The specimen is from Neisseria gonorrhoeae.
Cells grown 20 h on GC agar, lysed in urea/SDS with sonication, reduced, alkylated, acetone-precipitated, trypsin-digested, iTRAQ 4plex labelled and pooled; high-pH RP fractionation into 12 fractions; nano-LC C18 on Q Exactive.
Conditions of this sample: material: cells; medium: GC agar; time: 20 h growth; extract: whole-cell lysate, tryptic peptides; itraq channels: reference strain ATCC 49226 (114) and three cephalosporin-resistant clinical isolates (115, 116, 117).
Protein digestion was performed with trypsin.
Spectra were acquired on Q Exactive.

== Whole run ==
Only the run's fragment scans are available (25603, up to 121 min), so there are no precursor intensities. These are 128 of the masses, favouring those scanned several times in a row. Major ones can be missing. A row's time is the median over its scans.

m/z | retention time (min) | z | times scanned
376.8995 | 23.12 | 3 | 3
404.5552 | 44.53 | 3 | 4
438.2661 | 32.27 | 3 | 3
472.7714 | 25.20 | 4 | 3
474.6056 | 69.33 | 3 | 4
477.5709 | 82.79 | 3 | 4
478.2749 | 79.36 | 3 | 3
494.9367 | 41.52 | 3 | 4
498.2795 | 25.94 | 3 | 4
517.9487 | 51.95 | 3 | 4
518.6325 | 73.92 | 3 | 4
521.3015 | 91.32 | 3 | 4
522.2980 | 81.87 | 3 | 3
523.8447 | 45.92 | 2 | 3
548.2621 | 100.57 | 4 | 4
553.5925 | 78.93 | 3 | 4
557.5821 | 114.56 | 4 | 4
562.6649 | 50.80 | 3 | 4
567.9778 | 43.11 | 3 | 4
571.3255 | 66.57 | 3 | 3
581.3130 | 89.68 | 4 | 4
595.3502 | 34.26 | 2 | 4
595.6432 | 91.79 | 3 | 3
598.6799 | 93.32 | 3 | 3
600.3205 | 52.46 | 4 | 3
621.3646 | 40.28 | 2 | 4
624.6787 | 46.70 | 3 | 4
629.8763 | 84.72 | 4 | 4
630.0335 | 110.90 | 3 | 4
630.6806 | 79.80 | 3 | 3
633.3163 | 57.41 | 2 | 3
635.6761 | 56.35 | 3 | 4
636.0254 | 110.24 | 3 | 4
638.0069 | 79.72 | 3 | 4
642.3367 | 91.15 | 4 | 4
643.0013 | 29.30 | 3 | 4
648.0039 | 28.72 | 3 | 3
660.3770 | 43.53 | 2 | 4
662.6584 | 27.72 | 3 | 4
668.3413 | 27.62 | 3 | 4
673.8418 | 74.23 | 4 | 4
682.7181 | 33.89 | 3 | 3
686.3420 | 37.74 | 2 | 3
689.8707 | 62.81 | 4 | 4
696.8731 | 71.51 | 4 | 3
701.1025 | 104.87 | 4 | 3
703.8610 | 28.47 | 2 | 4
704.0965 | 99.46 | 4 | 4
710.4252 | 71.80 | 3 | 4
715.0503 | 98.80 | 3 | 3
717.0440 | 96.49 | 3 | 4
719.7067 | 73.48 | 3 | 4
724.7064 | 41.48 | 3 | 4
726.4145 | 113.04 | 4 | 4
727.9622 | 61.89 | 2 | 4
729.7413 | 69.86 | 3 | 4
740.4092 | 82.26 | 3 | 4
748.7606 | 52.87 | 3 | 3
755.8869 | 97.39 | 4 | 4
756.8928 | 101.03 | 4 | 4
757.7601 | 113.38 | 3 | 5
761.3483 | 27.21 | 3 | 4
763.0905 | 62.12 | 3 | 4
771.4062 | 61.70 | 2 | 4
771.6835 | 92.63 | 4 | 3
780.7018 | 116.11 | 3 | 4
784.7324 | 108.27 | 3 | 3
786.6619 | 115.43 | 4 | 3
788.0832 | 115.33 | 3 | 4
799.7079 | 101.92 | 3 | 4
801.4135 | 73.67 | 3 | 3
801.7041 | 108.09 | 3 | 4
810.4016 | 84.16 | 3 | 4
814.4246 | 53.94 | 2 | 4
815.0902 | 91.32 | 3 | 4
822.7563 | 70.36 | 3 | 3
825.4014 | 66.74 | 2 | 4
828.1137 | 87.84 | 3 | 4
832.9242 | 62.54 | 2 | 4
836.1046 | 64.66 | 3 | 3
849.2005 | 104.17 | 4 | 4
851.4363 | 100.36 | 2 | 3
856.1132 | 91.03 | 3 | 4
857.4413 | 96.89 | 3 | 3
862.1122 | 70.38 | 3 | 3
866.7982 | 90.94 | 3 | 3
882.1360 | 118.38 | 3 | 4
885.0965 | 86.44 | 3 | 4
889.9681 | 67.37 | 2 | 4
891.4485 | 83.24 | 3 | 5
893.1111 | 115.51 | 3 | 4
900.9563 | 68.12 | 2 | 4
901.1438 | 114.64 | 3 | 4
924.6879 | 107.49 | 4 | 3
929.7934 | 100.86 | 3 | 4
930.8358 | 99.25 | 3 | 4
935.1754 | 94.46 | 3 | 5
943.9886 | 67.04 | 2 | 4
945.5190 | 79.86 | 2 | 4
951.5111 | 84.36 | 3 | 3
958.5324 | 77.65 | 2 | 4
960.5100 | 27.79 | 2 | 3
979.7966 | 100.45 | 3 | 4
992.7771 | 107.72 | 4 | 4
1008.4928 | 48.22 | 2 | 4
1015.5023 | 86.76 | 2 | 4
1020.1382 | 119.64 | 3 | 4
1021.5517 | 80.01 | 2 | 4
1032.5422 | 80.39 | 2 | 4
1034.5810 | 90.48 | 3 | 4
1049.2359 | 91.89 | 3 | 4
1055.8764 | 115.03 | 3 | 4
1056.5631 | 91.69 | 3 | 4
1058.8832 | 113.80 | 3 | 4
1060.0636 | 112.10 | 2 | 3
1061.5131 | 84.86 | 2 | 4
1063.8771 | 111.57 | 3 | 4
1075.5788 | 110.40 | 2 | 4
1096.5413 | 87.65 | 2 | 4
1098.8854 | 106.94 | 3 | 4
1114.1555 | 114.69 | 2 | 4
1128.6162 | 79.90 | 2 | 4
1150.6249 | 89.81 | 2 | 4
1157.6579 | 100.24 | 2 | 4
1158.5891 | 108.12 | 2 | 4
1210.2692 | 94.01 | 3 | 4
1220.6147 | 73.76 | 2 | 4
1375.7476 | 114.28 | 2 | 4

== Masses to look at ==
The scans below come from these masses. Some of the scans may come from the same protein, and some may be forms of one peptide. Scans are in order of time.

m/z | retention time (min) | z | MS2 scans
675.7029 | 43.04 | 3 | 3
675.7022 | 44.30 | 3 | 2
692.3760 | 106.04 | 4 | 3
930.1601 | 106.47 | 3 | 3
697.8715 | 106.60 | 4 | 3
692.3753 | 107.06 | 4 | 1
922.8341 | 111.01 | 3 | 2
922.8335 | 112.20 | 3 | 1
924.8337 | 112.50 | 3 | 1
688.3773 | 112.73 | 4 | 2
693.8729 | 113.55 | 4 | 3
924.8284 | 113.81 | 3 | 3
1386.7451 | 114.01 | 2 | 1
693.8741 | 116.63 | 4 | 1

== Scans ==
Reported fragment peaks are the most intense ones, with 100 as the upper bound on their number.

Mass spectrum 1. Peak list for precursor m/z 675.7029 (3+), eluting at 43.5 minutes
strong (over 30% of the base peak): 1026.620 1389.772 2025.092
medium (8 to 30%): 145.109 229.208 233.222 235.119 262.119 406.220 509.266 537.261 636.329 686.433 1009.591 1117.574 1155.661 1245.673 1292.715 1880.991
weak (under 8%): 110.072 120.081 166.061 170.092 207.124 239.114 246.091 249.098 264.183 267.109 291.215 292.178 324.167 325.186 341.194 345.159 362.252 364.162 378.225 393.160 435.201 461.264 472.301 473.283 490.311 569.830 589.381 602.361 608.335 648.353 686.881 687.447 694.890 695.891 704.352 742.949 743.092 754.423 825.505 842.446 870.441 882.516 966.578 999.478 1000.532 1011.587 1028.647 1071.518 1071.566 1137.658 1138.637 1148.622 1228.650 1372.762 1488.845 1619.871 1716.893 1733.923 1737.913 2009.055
Peak labels:
y1+ +K[+144.1021]	291.215
y2+ +A	362.252
y3+ +Q	490.311
y4+ +V	589.381
y5+ +P	686.433
y8+ +PSR	1026.620
y9+ +E	1155.661
y10+ +H	1292.715
y11+ +P	1389.772
y12+ +V	1488.845
y13+ +M	1619.871
y14+ +N	1733.923
b1+ +[+144.1021]-F	292.178
b2+ +N	406.220
b3+ +M	537.261
b4+ +V	636.329
b6+ +PH	870.441
b7+ +E	999.478
y3-H2O+	472.301
y3-NH3+	473.283
y6-NH3+	825.505
y8-NH3+	1009.591
y9-H2O+	1137.658
y9-NH3+	1138.637
y11-NH3++	686.881
a1+	264.183
a2+	378.225
a3+	509.266
a4+	608.335
a6+	842.446
parent+	2025.092
PH-CO internal	207.124
PH internal	235.119
HE-CO internal	239.114
NM internal	246.091
HE-H2O internal	249.098
HE internal	267.109
PVQ internal	325.186
PSR internal	341.194
NMV internal	345.159
PHE internal	364.162
PHEPSR internal	704.352
imm H	110.072
imm F	120.081
whole tag	145.109
Match: [+144.1021]-FNMVPHEPSRPVQAK[+144.1021]
Match confidence: 0.99
From: LysM domain-containing protein (ESCNG_160013, A0AB74EQ34)

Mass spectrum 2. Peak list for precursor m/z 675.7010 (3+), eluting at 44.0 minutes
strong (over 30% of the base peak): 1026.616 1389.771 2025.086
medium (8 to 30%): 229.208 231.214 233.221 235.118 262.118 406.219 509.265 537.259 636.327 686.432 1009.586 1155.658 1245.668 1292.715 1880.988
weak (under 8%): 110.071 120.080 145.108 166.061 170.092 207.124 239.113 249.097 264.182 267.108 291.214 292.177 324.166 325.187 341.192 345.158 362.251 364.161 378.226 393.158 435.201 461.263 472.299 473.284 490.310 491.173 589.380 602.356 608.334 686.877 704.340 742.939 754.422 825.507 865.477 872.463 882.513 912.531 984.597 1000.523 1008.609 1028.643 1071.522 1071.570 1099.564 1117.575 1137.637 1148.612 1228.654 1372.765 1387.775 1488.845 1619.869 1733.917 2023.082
The same precursor as scan 1. Recurring here: scan 1's y5+, y8+, y9+, y10+, y11+, y12+, y13+ and y14+.
Peak labels:
y1+ +K[+144.1021]	291.214
y2+ +A	362.251
y3+ +Q	490.310
y4+ +V	589.380
y5+ +P	686.432
y8+ +PSR	1026.616
y9+ +E	1155.658
y10+ +H	1292.715
y11+ +P	1389.771
y12+ +V	1488.845
y13+ +M	1619.869
y14+ +N	1733.917
b1+ +[+144.1021]-F	292.177
b2+ +N	406.219
b3+ +M	537.259
b4+ +V	636.327
y3-H2O+	472.299
y3-NH3+	473.284
y6-NH3+	825.507
y7-NH3+	912.531
y8-H2O+	1008.609
y8-NH3+	1009.586
y9-H2O+	1137.637
y11-NH3++	686.877
a1+	264.182
a2+	378.226
a3+	509.265
a4+	608.334
parent+	2025.086
PH-CO internal	207.124
PH internal	235.118
HE-CO internal	239.113
HE-H2O internal	249.097
HE internal	267.108
PVQ internal	325.187
PSR internal	341.192
NMV internal	345.158
PHE internal	364.161
PHEPSR internal	704.340
imm H	110.071
imm F	120.080
whole tag	145.108
Match: [+144.1021]-FNMVPHEPSRPVQAK[+144.1021]
Match confidence: 0.99
From: LysM domain-containing protein (ESCNG_160013, A0AB74EQ34)

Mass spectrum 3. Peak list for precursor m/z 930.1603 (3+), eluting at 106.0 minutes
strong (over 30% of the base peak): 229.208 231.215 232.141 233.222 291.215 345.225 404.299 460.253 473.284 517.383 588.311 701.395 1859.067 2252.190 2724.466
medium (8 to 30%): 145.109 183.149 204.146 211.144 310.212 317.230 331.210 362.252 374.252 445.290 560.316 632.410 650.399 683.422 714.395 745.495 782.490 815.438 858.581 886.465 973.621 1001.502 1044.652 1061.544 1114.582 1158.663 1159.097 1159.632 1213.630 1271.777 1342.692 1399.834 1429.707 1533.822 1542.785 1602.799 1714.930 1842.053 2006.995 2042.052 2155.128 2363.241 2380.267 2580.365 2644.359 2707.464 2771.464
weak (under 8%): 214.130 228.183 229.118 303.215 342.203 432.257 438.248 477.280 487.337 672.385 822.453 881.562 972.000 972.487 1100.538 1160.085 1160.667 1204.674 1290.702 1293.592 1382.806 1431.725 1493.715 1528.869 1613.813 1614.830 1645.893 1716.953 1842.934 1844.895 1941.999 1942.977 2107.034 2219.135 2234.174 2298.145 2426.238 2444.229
Peak labels:
y1+ +K[+144.1021]	291.215
y2+ +M[+15.9949]	438.248
y4+ +YL	714.395
y16+	2006.995
y18+ +LV	2219.135
y20+ +QP	2444.229
b1+ +[+144.1021]-S	232.141
b2+ +I	345.225
b3+ +Q	473.284
b5+ +PL	683.422
b6+ +V	782.490
b7+ +V	881.562
b10+ +E[+21.9819]TA	1204.674
b13+ +ISE	1533.822
y2-CH4SO+	374.252
y3-CH4SO+	487.337
y4-CH4SO+	650.399
y6-CH4SO+	822.453
y16-CH4SO+	1942.977
y17-CH4SO+	2042.052
y18-CH4SO+	2155.128
y19-CH4SO+	2252.190
y20-H2O+	2426.238
y20-H2O++	1213.630
a1+	204.146
a2+	317.230
a3+	445.290
PLV internal	310.212
whole tag	145.109
Match: [+144.1021]-SIQPLVVETAISEIQQGDYLM[+15.9949]K[+144.1021], carrying a sodium ion in place of a proton (+21.982 Da) at an undetermined site
Match confidence: 0.90
From: LysM domain-containing protein (ESCNG_160013, A0AB74EQ34)

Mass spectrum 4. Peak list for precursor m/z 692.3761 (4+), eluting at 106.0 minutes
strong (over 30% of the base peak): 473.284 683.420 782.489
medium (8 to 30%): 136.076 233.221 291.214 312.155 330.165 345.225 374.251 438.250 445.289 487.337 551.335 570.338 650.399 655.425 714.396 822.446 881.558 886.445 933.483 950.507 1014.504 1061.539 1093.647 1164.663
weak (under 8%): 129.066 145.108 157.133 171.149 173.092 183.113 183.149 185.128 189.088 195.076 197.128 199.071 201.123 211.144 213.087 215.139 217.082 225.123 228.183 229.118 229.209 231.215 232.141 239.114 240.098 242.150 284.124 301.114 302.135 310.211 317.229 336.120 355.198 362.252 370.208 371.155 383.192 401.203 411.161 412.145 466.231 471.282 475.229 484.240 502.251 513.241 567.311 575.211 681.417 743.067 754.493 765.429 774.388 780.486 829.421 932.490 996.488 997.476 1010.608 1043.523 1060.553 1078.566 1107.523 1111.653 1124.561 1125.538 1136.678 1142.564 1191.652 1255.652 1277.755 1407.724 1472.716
Against scan 3, this peptide measures about 21.98 Da lighter. Recurring here: scan 3's b2+, b3+, b5+, b6+, b7+, y1+, y2+ and y4+.
Peak labels:
y1+ +K[+144.1021]	291.214
y2+ +M[+15.9949]	438.250
y3+ +L	551.335
y4+ +Y	714.396
y5+ +D	829.421
y6+ +G	886.445
y7+ +Q	1014.504
y8+ +Q	1142.564
y9+ +I	1255.652
b1+ +[+144.1021]-S	232.141
b2+ +I	345.225
b3+ +Q	473.284
b4+ +P	570.338
b5+ +L	683.420
b6+ +V	782.489
b7+ +V	881.558
b8+ +E	1010.608
b9+ +T	1111.653
y2-CH4SO+	374.251
y3-CH4SO+	487.337
y4-CH4SO+	650.399
y5-CH4SO+	765.429
y6-CH4SO+	822.446
y7-CH4SO+	950.507
y7-H2O+	996.488
y7-NH3+	997.476
y8-CH4SO+	1078.566
y8-H2O+	1124.561
y8-NH3+	1125.538
y9-CH4SO+	1191.652
y11-CH4SO+	1407.724
b11-H2O+	1277.755
a2+	317.229
a3+	445.289
a5+	655.425
a6+	754.493
AI-CO internal	157.133
TA internal	173.092
IS-H2O internal	183.113
PL-CO internal	183.149
AI internal	185.128
SE-CO internal	189.088
SE-H2O internal	199.071
IS internal	201.123
PL internal	211.144
SE internal	217.082
VE internal	229.118
IQ internal	242.150
ETA-H2O internal	284.124
QGD internal	301.114
ETA internal	302.135
PLV internal	310.211
VET-H2O internal	312.155
VET internal	330.165
GDY internal	336.120
IQQ internal	370.208
VETA internal	401.203
imm Y	136.076
whole tag	145.108
Match: [+144.1021]-SIQPLVVETAISEIQQGDYLM[+15.9949]K[+144.1021]
Match confidence: 0.99
From: LysM domain-containing protein (ESCNG_160013, A0AB74EQ34)

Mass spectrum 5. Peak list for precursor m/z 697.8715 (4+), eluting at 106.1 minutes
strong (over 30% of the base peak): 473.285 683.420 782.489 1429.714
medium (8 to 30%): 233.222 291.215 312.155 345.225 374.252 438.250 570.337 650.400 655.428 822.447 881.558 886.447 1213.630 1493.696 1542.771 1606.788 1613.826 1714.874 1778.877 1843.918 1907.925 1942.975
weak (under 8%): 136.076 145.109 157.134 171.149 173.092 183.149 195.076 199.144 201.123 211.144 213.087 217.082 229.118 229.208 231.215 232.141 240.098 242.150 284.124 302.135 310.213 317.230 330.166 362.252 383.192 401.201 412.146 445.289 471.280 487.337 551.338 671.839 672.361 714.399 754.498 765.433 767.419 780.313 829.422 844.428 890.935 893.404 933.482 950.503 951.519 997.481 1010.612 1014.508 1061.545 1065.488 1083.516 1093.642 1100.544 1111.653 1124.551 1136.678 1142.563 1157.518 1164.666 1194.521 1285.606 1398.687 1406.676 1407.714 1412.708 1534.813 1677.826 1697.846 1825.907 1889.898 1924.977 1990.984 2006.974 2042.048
The same neutral mass as scan 3, in a different charge state and at about the same time. A modification may sit on another residue here, which would move the fragments between the two sites. The peaks in common include that scan's b3+, b5+, b6+, b7+, y1+, y2+, y4+ and y16+.
Peak labels:
y1+ +K[+144.1021]	291.215
y2+ +M[+15.9949]	438.250
y3+ +L	551.338
y4+ +Y	714.399
y5+ +D	829.422
y6+ +G	886.447
y7+ +Q	1014.508
y8+ +Q	1142.563
y10+ +E[+21.9819]I	1406.676
y11+ +S	1493.696
y12+ +I	1606.788
y13+ +A	1677.826
y14+ +T	1778.877
y15+ +E	1907.925
y16+ +V	2006.974
b1+ +[+144.1021]-S	232.141
b2+ +I	345.225
b3+ +Q	473.285
b4+ +P	570.337
b5+ +L	683.420
b6+ +V	782.489
b7+ +V	881.558
b9+ +ET	1111.653
y2-CH4SO+	374.252
y3-CH4SO+	487.337
y4-CH4SO+	650.400
y6-CH4SO+	822.447
y7-CH4SO+	950.503
y7-NH3+	997.481
y8-H2O+	1124.551
y11-CH4SO+	1429.714
y13-CH4SO+	1613.826
y14-CH4SO+	1714.874
y15-CH4SO+	1843.918
y15-H2O+	1889.898
y16-CH4SO+	1942.975
y17-CH4SO+	2042.048
y20-H2O++	1213.630
b9-H2O+	1093.642
b10-H2O+	1164.666
a2+	317.230
a3+	445.289
a5+	655.428
a6+	754.498
VV-CO internal	171.149
TA internal	173.092
PL-CO internal	183.149
VV internal	199.144
IS internal	201.123
PL internal	211.144
VE internal	229.118
IQ internal	242.150
ETA-H2O internal	284.124
ETA internal	302.135
PLV internal	310.213
VET-H2O internal	312.155
VET internal	330.166
VETA internal	401.201
imm Y	136.076
whole tag	145.109
Match: [+144.1021]-SIQPLVVETAISEIQQGDYLM[+15.9949]K[+144.1021] and a sodium ion in place of a proton (+21.982 Da), position not fixed by the fragments
Match confidence: 0.90
From: LysM domain-containing protein (ESCNG_160013, A0AB74EQ34)

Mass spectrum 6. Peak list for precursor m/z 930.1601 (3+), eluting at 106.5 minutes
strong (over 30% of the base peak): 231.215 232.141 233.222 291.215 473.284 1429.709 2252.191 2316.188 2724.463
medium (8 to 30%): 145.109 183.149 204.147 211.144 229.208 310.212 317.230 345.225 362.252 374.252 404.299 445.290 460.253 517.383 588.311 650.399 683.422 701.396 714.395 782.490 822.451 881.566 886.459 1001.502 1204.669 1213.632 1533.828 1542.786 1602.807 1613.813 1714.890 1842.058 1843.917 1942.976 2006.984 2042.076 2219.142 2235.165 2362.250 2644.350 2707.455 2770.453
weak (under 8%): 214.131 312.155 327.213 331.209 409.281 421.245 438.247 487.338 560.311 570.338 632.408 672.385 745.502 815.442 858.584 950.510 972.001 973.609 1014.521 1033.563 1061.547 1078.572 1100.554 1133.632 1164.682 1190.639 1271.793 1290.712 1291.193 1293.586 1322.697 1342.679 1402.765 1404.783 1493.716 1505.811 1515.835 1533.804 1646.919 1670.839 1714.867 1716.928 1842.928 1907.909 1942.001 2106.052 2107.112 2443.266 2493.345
The same precursor as scan 3. The peaks in common include that scan's b7+, b10+, b13+, y1+, y2+, y4+, y16+ and y18+.
Peak labels:
y1+ +K[+144.1021]	291.215
y2+ +M[+15.9949]	438.247
y4+ +YL	714.395
y15+	1907.909
y16+ +V	2006.984
y17+ +V	2106.052
y18+ +L	2219.142
y19+ +P	2316.188
b1+ +[+144.1021]-S	232.141
b2+ +I	345.225
b3+ +Q	473.284
b4+ +P	570.338
b5+ +L	683.422
b6+ +V	782.490
b7+ +V	881.566
b9+ +E[+21.9819]T	1133.632
b10+ +A	1204.669
b12+ +IS	1404.783
b13+ +E	1533.828
b14+ +I	1646.919
y2-CH4SO+	374.252
y3-CH4SO+	487.338
y4-CH4SO+	650.399
y6-CH4SO+	822.451
y7-CH4SO+	950.510
y8-CH4SO+	1078.572
y15-CH4SO+	1843.917
y16-CH4SO+	1942.976
y19-CH4SO+	2252.191
y20-H2O++	1213.632
y21-CH4SO+	2493.345
b2-H2O+	327.213
a1+	204.147
a2+	317.230
a3+	445.290
PLV internal	310.212
PLVV internal	409.281
whole tag	145.109
Match: [+144.1021]-SIQPLVVETAISEIQQGDYLM[+15.9949]K[+144.1021] + a sodium ion in place of a proton (+21.982 Da) (site open)
Match confidence: 0.90
From: LysM domain-containing protein (ESCNG_160013, A0AB74EQ34)

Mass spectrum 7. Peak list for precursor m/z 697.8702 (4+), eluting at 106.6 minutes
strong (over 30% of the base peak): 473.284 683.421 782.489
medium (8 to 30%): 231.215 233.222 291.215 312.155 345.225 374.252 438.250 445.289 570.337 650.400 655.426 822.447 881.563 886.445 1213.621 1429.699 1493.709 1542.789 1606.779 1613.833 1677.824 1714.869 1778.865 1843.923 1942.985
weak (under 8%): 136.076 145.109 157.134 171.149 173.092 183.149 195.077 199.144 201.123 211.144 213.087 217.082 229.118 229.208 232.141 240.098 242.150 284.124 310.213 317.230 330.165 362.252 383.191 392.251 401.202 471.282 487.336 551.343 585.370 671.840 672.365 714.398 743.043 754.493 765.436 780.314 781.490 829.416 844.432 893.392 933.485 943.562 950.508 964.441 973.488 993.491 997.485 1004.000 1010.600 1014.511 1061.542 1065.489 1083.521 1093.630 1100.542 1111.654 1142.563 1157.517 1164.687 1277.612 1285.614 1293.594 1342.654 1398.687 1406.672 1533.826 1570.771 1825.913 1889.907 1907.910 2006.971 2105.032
The same precursor as scan 5. The peaks in common include scan 5's y8+, y10+, y11+, y12+, y13+, y14+, y15+ and y16+.
Peak labels:
y1+ +K[+144.1021]	291.215
y2+ +M[+15.9949]	438.250
y4+ +YL	714.398
y6+ +GD	886.445
y7+ +Q	1014.511
y8+ +Q	1142.563
y10+ +E[+21.9819]I	1406.672
y11+ +S	1493.709
y12+ +I	1606.779
y13+ +A	1677.824
y14+ +T	1778.865
y15+ +E	1907.910
y16+ +V	2006.971
y16++	1004.000
b1+ +[+144.1021]-S	232.141
b2+ +I	345.225
b3+ +Q	473.284
b4+ +P	570.337
b5+ +L	683.421
b6+ +V	782.489
b7+ +V	881.563
b8+ +E	1010.600
b9+ +T	1111.654
b13+	1533.826
y2-CH4SO+	374.252
y3-CH4SO+	487.336
y4-CH4SO+	650.400
y6-CH4SO+	822.447
y7-CH4SO+	950.508
y7-NH3+	997.485
y11-CH4SO+	1429.699
y12-CH4SO+	1542.789
y13-CH4SO+	1613.833
y14-CH4SO+	1714.869
y15-CH4SO+	1843.923
y15-H2O+	1889.907
y16-CH4SO+	1942.985
y20-H2O++	1213.621
b9-H2O+	1093.630
a2+	317.230
a3+	445.289
a5+	655.426
a6+	754.493
VV-CO internal	171.149
TA internal	173.092
PL-CO internal	183.149
VV internal	199.144
IS internal	201.123
PL internal	211.144
VE internal	229.118
IQ internal	242.150
PLV internal	310.213
VET-H2O internal	312.155
VET internal	330.165
VETA internal	401.202
imm Y	136.076
whole tag	145.109
Match: [+144.1021]-SIQPLVVETAISEIQQGDYLM[+15.9949]K[+144.1021] plus a sodium ion in place of a proton (+21.982 Da), site not determined
Match confidence: 0.90
From: LysM domain-containing protein (ESCNG_160013, A0AB74EQ34)

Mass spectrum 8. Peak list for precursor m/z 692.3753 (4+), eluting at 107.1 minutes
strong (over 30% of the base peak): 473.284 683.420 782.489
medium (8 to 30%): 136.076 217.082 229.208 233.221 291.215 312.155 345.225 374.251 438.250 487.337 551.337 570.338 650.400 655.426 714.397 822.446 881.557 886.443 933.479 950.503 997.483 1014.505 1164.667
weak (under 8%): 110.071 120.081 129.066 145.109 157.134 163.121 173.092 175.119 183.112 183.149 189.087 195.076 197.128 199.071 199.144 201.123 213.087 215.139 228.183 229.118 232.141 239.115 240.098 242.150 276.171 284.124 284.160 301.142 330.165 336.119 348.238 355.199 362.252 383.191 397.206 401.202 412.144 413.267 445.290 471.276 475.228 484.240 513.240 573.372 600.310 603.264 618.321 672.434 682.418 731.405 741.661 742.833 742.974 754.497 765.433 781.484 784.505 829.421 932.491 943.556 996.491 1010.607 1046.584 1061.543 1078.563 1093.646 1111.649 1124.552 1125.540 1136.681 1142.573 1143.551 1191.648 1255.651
Same precursor as scan 4. The peaks in common include that scan's y2+, y3+, y4+, y5+, y6+, y7+, y8+ and y9+.
Peak labels:
y1+ +K[+144.1021]	291.215
y2+ +M[+15.9949]	438.250
y3+ +L	551.337
y3++	276.171
y4+ +Y	714.397
y5+ +D	829.421
y6+ +G	886.443
y7+ +Q	1014.505
y8+ +Q	1142.573
y9+ +I	1255.651
b1+ +[+144.1021]-S	232.141
b2+ +I	345.225
b3+ +Q	473.284
b4+ +P	570.338
b5+ +L	683.420
b6+ +V	782.489
b7+ +V	881.557
b8+ +E	1010.607
b9+ +T	1111.649
y2-CH4SO+	374.251
y3-CH4SO+	487.337
y4-CH4SO+	650.400
y6-CH4SO+	822.446
y7-CH4SO+	950.503
y7-H2O+	996.491
y7-NH3+	997.483
y8-CH4SO+	1078.563
y8-H2O+	1124.552
y8-NH3+	1125.540
y9-CH4SO+	1191.648
b9-H2O+	1093.646
b10-H2O+	1164.667
a3+	445.290
a5+	655.426
a6+	754.497
TA internal	173.092
IS-H2O internal	183.112
SE-CO internal	189.087
SE-H2O internal	199.071
VV internal	199.144
IS internal	201.123
SE internal	217.082
VE internal	229.118
IQ internal	242.150
VET-H2O internal	312.155
VET internal	330.165
GDY internal	336.119
VETA internal	401.202
imm Y	136.076
whole tag	145.109
Match: [+144.1021]-SIQPLVVETAISEIQQGDYLM[+15.9949]K[+144.1021]
Match confidence: 0.99
From: LysM domain-containing protein (ESCNG_160013, A0AB74EQ34)

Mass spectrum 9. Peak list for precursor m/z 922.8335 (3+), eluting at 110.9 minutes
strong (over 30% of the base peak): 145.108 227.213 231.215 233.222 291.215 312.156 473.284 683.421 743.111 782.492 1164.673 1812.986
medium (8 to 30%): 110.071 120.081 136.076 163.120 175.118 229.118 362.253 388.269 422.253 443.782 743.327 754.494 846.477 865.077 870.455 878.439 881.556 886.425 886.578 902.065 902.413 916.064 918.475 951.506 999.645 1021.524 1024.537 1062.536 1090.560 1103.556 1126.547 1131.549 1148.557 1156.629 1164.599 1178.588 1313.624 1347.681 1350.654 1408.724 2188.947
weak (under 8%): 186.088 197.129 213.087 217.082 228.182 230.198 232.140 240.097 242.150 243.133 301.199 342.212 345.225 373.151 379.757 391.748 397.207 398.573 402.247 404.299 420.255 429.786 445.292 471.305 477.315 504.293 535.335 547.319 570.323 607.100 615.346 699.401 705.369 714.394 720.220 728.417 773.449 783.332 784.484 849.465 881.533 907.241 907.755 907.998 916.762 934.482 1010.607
The same neutral mass as scan 4, at another charge, but 5 min later. The peaks in common include scan 4's b2+, b3+, b5+, b6+, b7+, b8+, y1+ and y4+.
Peak labels:
y1+ +K[+144.1021]	291.215
y4+ +YLM[+15.9949]	714.394
b1+ +[+144.1021]-S	232.140
b2+ +I	345.225
b3+ +Q	473.284
b5+ +PL	683.421
b6+ +V	782.492
b7+ +V	881.556
b8+ +E	1010.607
y18-NH3++	1090.560
b10-H2O+	1164.673
a3+	445.292
a6+	754.494
imm Y	136.076
whole tag	145.108
Match: [+144.1021]-SIQPLVVETAISEIQQGDYLM[+15.9949]K[+144.1021]
Match confidence: 0.90
From: LysM domain-containing protein (ESCNG_160013, A0AB74EQ34)

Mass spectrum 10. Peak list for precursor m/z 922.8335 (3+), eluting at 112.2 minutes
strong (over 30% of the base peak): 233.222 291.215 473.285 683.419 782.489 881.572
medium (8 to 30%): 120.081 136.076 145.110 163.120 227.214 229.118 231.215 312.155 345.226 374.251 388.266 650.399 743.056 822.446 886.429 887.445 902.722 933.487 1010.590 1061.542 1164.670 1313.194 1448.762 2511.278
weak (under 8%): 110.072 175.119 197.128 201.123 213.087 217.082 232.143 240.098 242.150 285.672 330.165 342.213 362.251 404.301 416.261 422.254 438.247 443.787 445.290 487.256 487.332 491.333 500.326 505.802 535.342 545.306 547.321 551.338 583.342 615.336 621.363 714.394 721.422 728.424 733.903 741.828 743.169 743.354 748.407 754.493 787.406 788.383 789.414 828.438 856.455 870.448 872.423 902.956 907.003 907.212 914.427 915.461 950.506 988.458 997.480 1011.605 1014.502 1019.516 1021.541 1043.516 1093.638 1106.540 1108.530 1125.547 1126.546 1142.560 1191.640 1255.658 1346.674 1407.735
The same precursor as scan 9. Recurring here: scan 9's b2+, b3+, b5+, b6+, b7+, b8+, y1+ and y4+.
Peak labels:
y1+ +K[+144.1021]	291.215
y2+ +M[+15.9949]	438.247
y3+ +L	551.338
y4+ +Y	714.394
y6+ +GD	886.429
y7+ +Q	1014.502
y8+ +Q	1142.560
y9+ +I	1255.658
y13++	828.438
b1+ +[+144.1021]-S	232.143
b2+ +I	345.226
b3+ +Q	473.285
b5+ +PL	683.419
b6+ +V	782.489
b7+ +V	881.572
b8+ +E	1010.590
y2-CH4SO+	374.251
y4-CH4SO+	650.399
y6-CH4SO+	822.446
y7-CH4SO+	950.506
y7-NH3+	997.480
y8-NH3+	1125.547
y14-NH3++	870.448
b9-H2O+	1093.638
b10-H2O+	1164.670
a3+	445.290
a6+	754.493
IS internal	201.123
SE internal	217.082
VE internal	229.118
IQ internal	242.150
VET-H2O internal	312.155
VET internal	330.165
imm Y	136.076
whole tag	145.110
Match: [+144.1021]-SIQPLVVETAISEIQQGDYLM[+15.9949]K[+144.1021]
Match confidence: 0.99
From: LysM domain-containing protein (ESCNG_160013, A0AB74EQ34)

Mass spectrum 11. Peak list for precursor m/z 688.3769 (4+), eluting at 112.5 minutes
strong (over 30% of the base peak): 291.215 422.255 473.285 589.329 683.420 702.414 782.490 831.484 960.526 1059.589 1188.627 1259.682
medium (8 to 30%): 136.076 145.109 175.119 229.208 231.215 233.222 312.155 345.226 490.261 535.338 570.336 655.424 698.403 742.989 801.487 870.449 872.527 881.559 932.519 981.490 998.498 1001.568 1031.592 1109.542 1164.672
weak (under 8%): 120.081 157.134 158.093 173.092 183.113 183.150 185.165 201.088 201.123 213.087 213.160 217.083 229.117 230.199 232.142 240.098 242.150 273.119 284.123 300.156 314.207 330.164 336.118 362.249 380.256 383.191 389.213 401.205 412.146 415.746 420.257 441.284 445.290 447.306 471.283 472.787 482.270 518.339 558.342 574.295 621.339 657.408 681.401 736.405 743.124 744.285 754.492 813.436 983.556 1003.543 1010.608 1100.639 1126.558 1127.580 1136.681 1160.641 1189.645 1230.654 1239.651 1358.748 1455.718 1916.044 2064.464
Compared with scan 8, this peptide measures about 15.99 Da lighter. Shared peaks include that scan's b2+, b3+, b4+, b5+, b6+, b7+, b8+ and y1+. Moved by the same mass: that scan's y2+ to 422.255, y3+ to 535.338, y4+ to 698.403, y5+ to 813.436, y6+ to 870.449.
Peak labels:
y1+ +K[+144.1021]	291.215
y2+ +M	422.255
y3+ +L	535.338
y4+ +Y	698.403
y5+ +D	813.436
y6+ +G	870.449
y7+ +Q	998.498
y8+ +Q	1126.558
y9+ +I	1239.651
y11+ +SE	1455.718
b1+ +[+144.1021]-S	232.142
b2+ +I	345.226
b3+ +Q	473.285
b4+ +P	570.336
b5+ +L	683.420
b6+ +V	782.490
b7+ +V	881.559
b8+ +E	1010.608
y7-NH3+	981.490
y8-NH3+	1109.542
b10-H2O+	1164.672
a3+	445.290
a5+	655.424
a6+	754.492
VET-H2O internal	312.155
VET internal	330.164
GDY internal	336.118
VETA internal	401.205
imm Y	136.076
whole tag	145.109
Match: [+144.1021]-SIQPLVVETAISEIQQGDYLMK[+144.1021]
Match confidence: 0.99
From: LysM domain-containing protein (ESCNG_160013, A0AB74EQ34)
Apparently also in the isolation window: [+144.1021]-LK[+144.1021]EGDEVEAVIVTVDR, 3+, precursor 687.39. Ions: y1+ 175.119, y3+ 389.213, y4+ 490.261, y5+ 589.329, y6+ 702.414, y7+ 801.487, b5+ 831.484, b6+ 960.526, y9+ 1001.568, b7+ 1059.589, b8+ 1188.627, b10+ 1358.748

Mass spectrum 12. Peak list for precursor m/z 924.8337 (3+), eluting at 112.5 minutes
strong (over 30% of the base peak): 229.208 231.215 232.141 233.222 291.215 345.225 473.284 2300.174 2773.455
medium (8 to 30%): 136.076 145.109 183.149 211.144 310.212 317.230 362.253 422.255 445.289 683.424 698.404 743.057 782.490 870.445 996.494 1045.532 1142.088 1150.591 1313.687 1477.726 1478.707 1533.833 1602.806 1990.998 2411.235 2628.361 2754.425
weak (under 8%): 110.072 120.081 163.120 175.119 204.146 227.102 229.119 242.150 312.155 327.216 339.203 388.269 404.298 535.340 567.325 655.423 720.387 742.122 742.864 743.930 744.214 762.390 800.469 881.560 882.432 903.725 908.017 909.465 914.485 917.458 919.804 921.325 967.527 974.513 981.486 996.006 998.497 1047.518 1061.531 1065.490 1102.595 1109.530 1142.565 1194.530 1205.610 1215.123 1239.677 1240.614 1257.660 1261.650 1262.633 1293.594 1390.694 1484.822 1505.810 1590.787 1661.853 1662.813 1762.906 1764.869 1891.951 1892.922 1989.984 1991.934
Relative to scan 7, the neutral mass is about 15.97 Da lighter. Shared peaks include scan 7's b1+, b2+, b3+, b5+, b6+, b7+, b13+ and y1+. Moved by the same mass: scan 7's y10+ to 1390.694, y11+ to 1477.726, y12+ to 1590.787, y13+ to 1661.853, y14+ to 1762.906.
Peak labels:
y1+ +K[+144.1021]	291.215
y2+ +M	422.255
y3+ +L	535.340
y4+ +Y	698.404
y6+ +GD	870.445
y7+ +Q	998.497
y9+ +IQ	1239.677
y10+ +E[+21.9819]	1390.694
y11+ +S	1477.726
y12+ +I	1590.787
y13+ +A	1661.853
y14+ +T	1762.906
y15+ +E	1891.951
y16+ +V	1990.998
y16++	996.006
y17++ +V	1045.532
y19+ +PL	2300.174
y19++	1150.591
b1+ +[+144.1021]-S	232.141
b2+ +I	345.225
b3+ +Q	473.284
b5+ +PL	683.424
b6+ +V	782.490
b7+ +V	881.560
b13+	1533.833
y7-NH3+	981.486
y8-NH3+	1109.530
y19-NH3++	1142.088
y20-NH3+	2411.235
y20-H2O++	1205.610
b2-H2O+	327.216
a1+	204.146
a2+	317.230
a3+	445.289
a5+	655.423
PL-CO internal	183.149
PL internal	211.144
VE internal	229.119
IQ internal	242.150
PLV internal	310.212
IQP internal	339.203
imm Y	136.076
whole tag	145.109
Match: [+144.1021]-SIQPLVVETAISEIQQGDYLMK[+144.1021] with a sodium ion in place of a proton (+21.982 Da) (unlocalised)
Match confidence: 0.90
From: LysM domain-containing protein (ESCNG_160013, A0AB74EQ34)

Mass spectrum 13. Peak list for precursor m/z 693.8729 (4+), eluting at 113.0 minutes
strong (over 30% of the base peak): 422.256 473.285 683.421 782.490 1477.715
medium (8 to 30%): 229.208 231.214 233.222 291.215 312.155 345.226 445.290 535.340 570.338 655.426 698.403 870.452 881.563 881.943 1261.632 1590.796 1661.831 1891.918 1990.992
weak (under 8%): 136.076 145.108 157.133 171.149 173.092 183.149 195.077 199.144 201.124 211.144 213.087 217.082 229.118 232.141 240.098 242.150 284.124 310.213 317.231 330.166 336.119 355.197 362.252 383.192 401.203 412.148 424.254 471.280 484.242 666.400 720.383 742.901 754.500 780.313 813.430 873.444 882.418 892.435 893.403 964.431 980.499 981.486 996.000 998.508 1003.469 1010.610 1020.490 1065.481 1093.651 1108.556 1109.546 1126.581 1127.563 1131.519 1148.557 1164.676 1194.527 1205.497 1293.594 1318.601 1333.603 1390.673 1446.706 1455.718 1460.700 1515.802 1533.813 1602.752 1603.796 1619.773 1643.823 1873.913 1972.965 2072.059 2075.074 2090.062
The same neutral mass as scan 12, in a different charge state. Recurring here: scan 12's y7+, y10+, y11+, y12+, y13+, y15+, y16+ and y16++.
Peak labels:
y1+ +K[+144.1021]	291.215
y2+ +M	422.256
y3+ +L	535.340
y4+ +Y	698.403
y5+ +D	813.430
y6+ +G	870.452
y7+ +Q	998.508
y10+ +E[+21.9819]IQ	1390.673
y11+ +S	1477.715
y12+ +I	1590.796
y13+ +A	1661.831
y14++ +T	881.943
y15+ +E	1891.918
y16+ +V	1990.992
y16++	996.000
y17+ +V	2090.062
b1+ +[+144.1021]-S	232.141
b2+ +I	345.226
b3+ +Q	473.285
b4+ +P	570.338
b5+ +L	683.421
b6+ +V	782.490
b7+ +V	881.563
b8+ +E	1010.610
b13+	1533.813
b18+	2075.074
y7-H2O+	980.499
y7-NH3+	981.486
y8-H2O+	1108.556
y8-NH3+	1109.546
y13-H2O+	1643.823
y15-H2O+	1873.913
y16-H2O+	1972.965
y17-H2O+	2072.059
b5-NH3+	666.400
b10-H2O+	1164.676
b13-H2O+	1515.802
a2+	317.231
a3+	445.290
a5+	655.426
a6+	754.500
VV-CO internal	171.149
TA internal	173.092
PL-CO internal	183.149
VV internal	199.144
IS internal	201.124
PL internal	211.144
VE internal	229.118
IQ internal	242.150
PLV internal	310.213
VET-H2O internal	312.155
VET internal	330.166
GDY internal	336.119
VETA internal	401.203
imm Y	136.076
whole tag	145.108
Match: [+144.1021]-SIQPLVVETAISEIQQGDYLMK[+144.1021] with a sodium ion in place of a proton (+21.982 Da) (unlocalised)
Match confidence: 0.90
From: LysM domain-containing protein (ESCNG_160013, A0AB74EQ34)

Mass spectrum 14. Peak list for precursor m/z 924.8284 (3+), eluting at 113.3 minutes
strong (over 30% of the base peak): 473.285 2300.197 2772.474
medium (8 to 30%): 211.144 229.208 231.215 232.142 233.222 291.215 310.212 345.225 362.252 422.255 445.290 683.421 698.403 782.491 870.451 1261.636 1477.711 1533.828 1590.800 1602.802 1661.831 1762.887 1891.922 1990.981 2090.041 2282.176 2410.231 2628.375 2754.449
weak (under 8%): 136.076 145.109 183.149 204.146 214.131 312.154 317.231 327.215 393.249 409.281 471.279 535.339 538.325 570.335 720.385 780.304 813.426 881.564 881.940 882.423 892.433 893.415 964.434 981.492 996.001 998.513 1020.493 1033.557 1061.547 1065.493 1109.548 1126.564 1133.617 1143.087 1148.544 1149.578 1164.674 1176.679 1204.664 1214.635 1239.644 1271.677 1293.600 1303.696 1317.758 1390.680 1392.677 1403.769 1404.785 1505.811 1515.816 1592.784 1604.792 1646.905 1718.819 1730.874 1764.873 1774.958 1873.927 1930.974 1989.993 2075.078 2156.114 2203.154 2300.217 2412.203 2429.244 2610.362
The same neutral mass as scan 13, in a different charge state and at about the same time. Shared peaks include scan 13's y11+, y12+, y13+, y14++, y15+, y16+, y16++ and y17+.
Peak labels:
y1+ +K[+144.1021]	291.215
y2+ +M	422.255
y3+ +L	535.339
y4+ +Y	698.403
y5+ +D	813.426
y6+ +G	870.451
y7+ +Q	998.513
y8+ +Q	1126.564
y9+ +I	1239.644
y10+ +E[+21.9819]	1390.680
y11+ +S	1477.711
y12+ +I	1590.800
y13+ +A	1661.831
y14+ +T	1762.887
y14++	881.940
y15+ +E	1891.922
y16+ +V	1990.981
y16++	996.001
y17+ +V	2090.041
y18+ +L	2203.154
y19+ +P	2300.197
y20++ +Q	1214.635
b1+ +[+144.1021]-S	232.142
b2+ +I	345.225
b3+ +Q	473.285
b4+ +P	570.335
b5+ +L	683.421
b6+ +V	782.491
b7+ +V	881.564
b13+	1533.828
b14+ +I	1646.905
b15+ +Q	1774.958
b18+ +QGD	2075.078
y7-NH3+	981.492
y8-NH3+	1109.548
y15-H2O+	1873.927
y19-H2O+	2282.176
y20-H2O+	2410.231
b2-H2O+	327.215
b10-H2O+	1164.674
b13-H2O+	1515.816
a1+	204.146
a2+	317.231
a3+	445.290
parent+	2772.474
PL-CO internal	183.149
PL internal	211.144
PLV internal	310.212
PLVV internal	409.281
PLVVE internal	538.325
imm Y	136.076
whole tag	145.109
Match: [+144.1021]-SIQPLVVETAISEIQQGDYLMK[+144.1021] with a sodium ion in place of a proton (+21.982 Da); the site is not settled
Match confidence: 0.90
From: LysM domain-containing protein (ESCNG_160013, A0AB74EQ34)

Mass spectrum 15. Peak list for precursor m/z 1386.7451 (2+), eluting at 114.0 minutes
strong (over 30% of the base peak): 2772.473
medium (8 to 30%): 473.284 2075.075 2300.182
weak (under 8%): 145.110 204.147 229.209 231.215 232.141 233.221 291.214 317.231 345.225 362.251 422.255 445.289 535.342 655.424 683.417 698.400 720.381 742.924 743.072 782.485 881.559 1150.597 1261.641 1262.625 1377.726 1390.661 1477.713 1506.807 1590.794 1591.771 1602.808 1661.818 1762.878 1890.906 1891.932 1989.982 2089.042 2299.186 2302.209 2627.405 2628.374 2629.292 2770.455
The same neutral mass as scan 12, in a different charge state, but 2 min later. A modification may sit on another residue here, which would move the fragments between the two sites. Shared peaks include scan 12's y4+, y11+, y12+, y13+, y14+, y15+, y19+ and y19++.
Peak labels:
y1+ +K[+144.1021]	291.214
y2+ +M	422.255
y3+ +L	535.342
y4+ +Y	698.400
y9+	1261.641
y10+ +E	1390.661
y11+ +S	1477.713
y12+ +I	1590.794
y13+ +A	1661.818
y14+ +T	1762.878
y15+ +E	1891.932
y19+	2300.182
y19++	1150.597
b1+ +[+144.1021]-S	232.141
b2+ +I	345.225
b3+ +Q	473.284
b5+ +PL	683.417
b6+ +V	782.485
b7+ +V	881.559
b18+	2075.075
a1+	204.147
a2+	317.231
a3+	445.289
a5+	655.424
parent-H2O++	1377.726
parent+	2772.473
whole tag	145.110
Match: [+144.1021]-SIQPLVVETAISEIQQGDYLMK[+144.1021] plus a sodium ion in place of a proton (+21.982 Da), site not determined
Match confidence: 0.90
From: LysM domain-containing protein (ESCNG_160013, A0AB74EQ34)

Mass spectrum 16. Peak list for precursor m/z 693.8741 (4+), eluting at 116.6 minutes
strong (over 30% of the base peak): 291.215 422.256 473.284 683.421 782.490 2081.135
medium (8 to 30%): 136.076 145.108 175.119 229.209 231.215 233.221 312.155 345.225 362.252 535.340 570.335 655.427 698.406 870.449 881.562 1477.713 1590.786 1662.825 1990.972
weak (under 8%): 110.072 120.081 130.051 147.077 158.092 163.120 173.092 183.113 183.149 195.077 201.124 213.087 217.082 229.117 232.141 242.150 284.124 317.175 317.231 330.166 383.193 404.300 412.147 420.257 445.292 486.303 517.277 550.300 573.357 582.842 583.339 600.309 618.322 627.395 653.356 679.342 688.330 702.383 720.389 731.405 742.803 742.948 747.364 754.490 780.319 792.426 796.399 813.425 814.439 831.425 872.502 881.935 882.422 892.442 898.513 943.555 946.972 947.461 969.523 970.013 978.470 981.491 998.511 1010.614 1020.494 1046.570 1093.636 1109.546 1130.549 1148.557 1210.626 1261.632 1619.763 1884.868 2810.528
The same neutral mass as scan 14, in a different charge state, but 3 min later. A modification may sit on another residue here, which would move the fragments between the two sites. The peaks in common include scan 14's y1+, y2+, y3+, y4+, y11+, y12+, y14++ and y16+.
Peak labels:
y1+ +K[+144.1021]	291.215
y2+ +M	422.256
y3+ +L	535.340
y4+ +Y	698.406
y6+ +GD[+21.9819]	892.442
y7+ +Q	1020.494
y8+ +Q	1148.557
y9+ +I	1261.632
y11+ +SE	1477.713
y12+ +I	1590.786
y13++ +A	831.425
y14++ +T	881.935
y16+ +VE	1990.972
b1+ +[+144.1021]-S	232.141
b2+ +I	345.225
b3+ +Q	473.284
b4+ +P	570.335
b5+ +L	683.421
b6+ +V	782.490
b7+ +V	881.562
b8+ +E	1010.614
y8-H2O+	1130.549
b9-H2O+	1093.636
a2+	317.231
a3+	445.292
a5+	655.427
a6+	754.490
TA internal	173.092
IS-H2O internal	183.113
IS internal	201.124
SE internal	217.082
VE internal	229.117
IQ internal	242.150
VET-H2O internal	312.155
VET internal	330.166
imm Y	136.076
whole tag	145.108
Match: [+144.1021]-SIQPLVVETAISEIQQGDYLMK[+144.1021] and a sodium ion in place of a proton (+21.982 Da), position not fixed by the fragments
Match confidence: 0.90
From: LysM domain-containing protein (ESCNG_160013, A0AB74EQ34)

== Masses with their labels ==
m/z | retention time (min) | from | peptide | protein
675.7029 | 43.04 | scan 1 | [+144.1021]-FNMVPHEPSRPVQAK[+144.1021] | LysM domain-containing protein (A0AB74EQ34)
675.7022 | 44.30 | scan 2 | [+144.1021]-FNMVPHEPSRPVQAK[+144.1021] | LysM domain-containing protein (A0AB74EQ34)
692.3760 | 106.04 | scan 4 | [+144.1021]-SIQPLVVETAISEIQQGDYLM[+15.9949]K[+144.1021] | LysM domain-containing protein (A0AB74EQ34)
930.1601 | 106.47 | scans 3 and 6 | [+144.1021]-SIQPLVVETAISEIQQGDYLM[+15.9949]K[+144.1021] with a sodium ion in place of a proton (+21.982 Da) (unlocalised) | LysM domain-containing protein (A0AB74EQ34)
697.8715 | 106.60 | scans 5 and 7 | [+144.1021]-SIQPLVVETAISEIQQGDYLM[+15.9949]K[+144.1021] with a sodium ion in place of a proton (+21.982 Da); the site is not settled | LysM domain-containing protein (A0AB74EQ34)
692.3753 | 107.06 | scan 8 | [+144.1021]-SIQPLVVETAISEIQQGDYLM[+15.9949]K[+144.1021] | LysM domain-containing protein (A0AB74EQ34)
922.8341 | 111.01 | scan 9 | [+144.1021]-SIQPLVVETAISEIQQGDYLM[+15.9949]K[+144.1021] | LysM domain-containing protein (A0AB74EQ34)
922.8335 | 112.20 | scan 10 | [+144.1021]-SIQPLVVETAISEIQQGDYLM[+15.9949]K[+144.1021] | LysM domain-containing protein (A0AB74EQ34)
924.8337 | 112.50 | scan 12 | [+144.1021]-SIQPLVVETAISEIQQGDYLMK[+144.1021] with a sodium ion in place of a proton (+21.982 Da) (unlocalised) | LysM domain-containing protein (A0AB74EQ34)
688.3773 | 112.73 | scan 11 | [+144.1021]-SIQPLVVETAISEIQQGDYLMK[+144.1021] | LysM domain-containing protein (A0AB74EQ34)
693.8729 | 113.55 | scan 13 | [+144.1021]-SIQPLVVETAISEIQQGDYLMK[+144.1021] with a sodium ion in place of a proton (+21.982 Da) (unlocalised) | LysM domain-containing protein (A0AB74EQ34)
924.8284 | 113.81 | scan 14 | [+144.1021]-SIQPLVVETAISEIQQGDYLMK[+144.1021] and a sodium ion in place of a proton (+21.982 Da), position not fixed by the fragments | LysM domain-containing protein (A0AB74EQ34)
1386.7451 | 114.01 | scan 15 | [+144.1021]-SIQPLVVETAISEIQQGDYLMK[+144.1021] + a sodium ion in place of a proton (+21.982 Da) (site open) | LysM domain-containing protein (A0AB74EQ34)
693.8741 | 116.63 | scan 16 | [+144.1021]-SIQPLVVETAISEIQQGDYLMK[+144.1021] and a sodium ion in place of a proton (+21.982 Da), position not fixed by the fragments | LysM domain-containing protein (A0AB74EQ34)

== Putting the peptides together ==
- Scans 1, 2, 3, 4, 5, 6, 7, 8, 9, 10, 11, 12, 13, 14, 15 and 16: 2 peptides of LysM domain-containing protein (ESCNG_160013, A0AB74EQ34). These scans cover residues 269-290 and 298-312 of its 436 residues.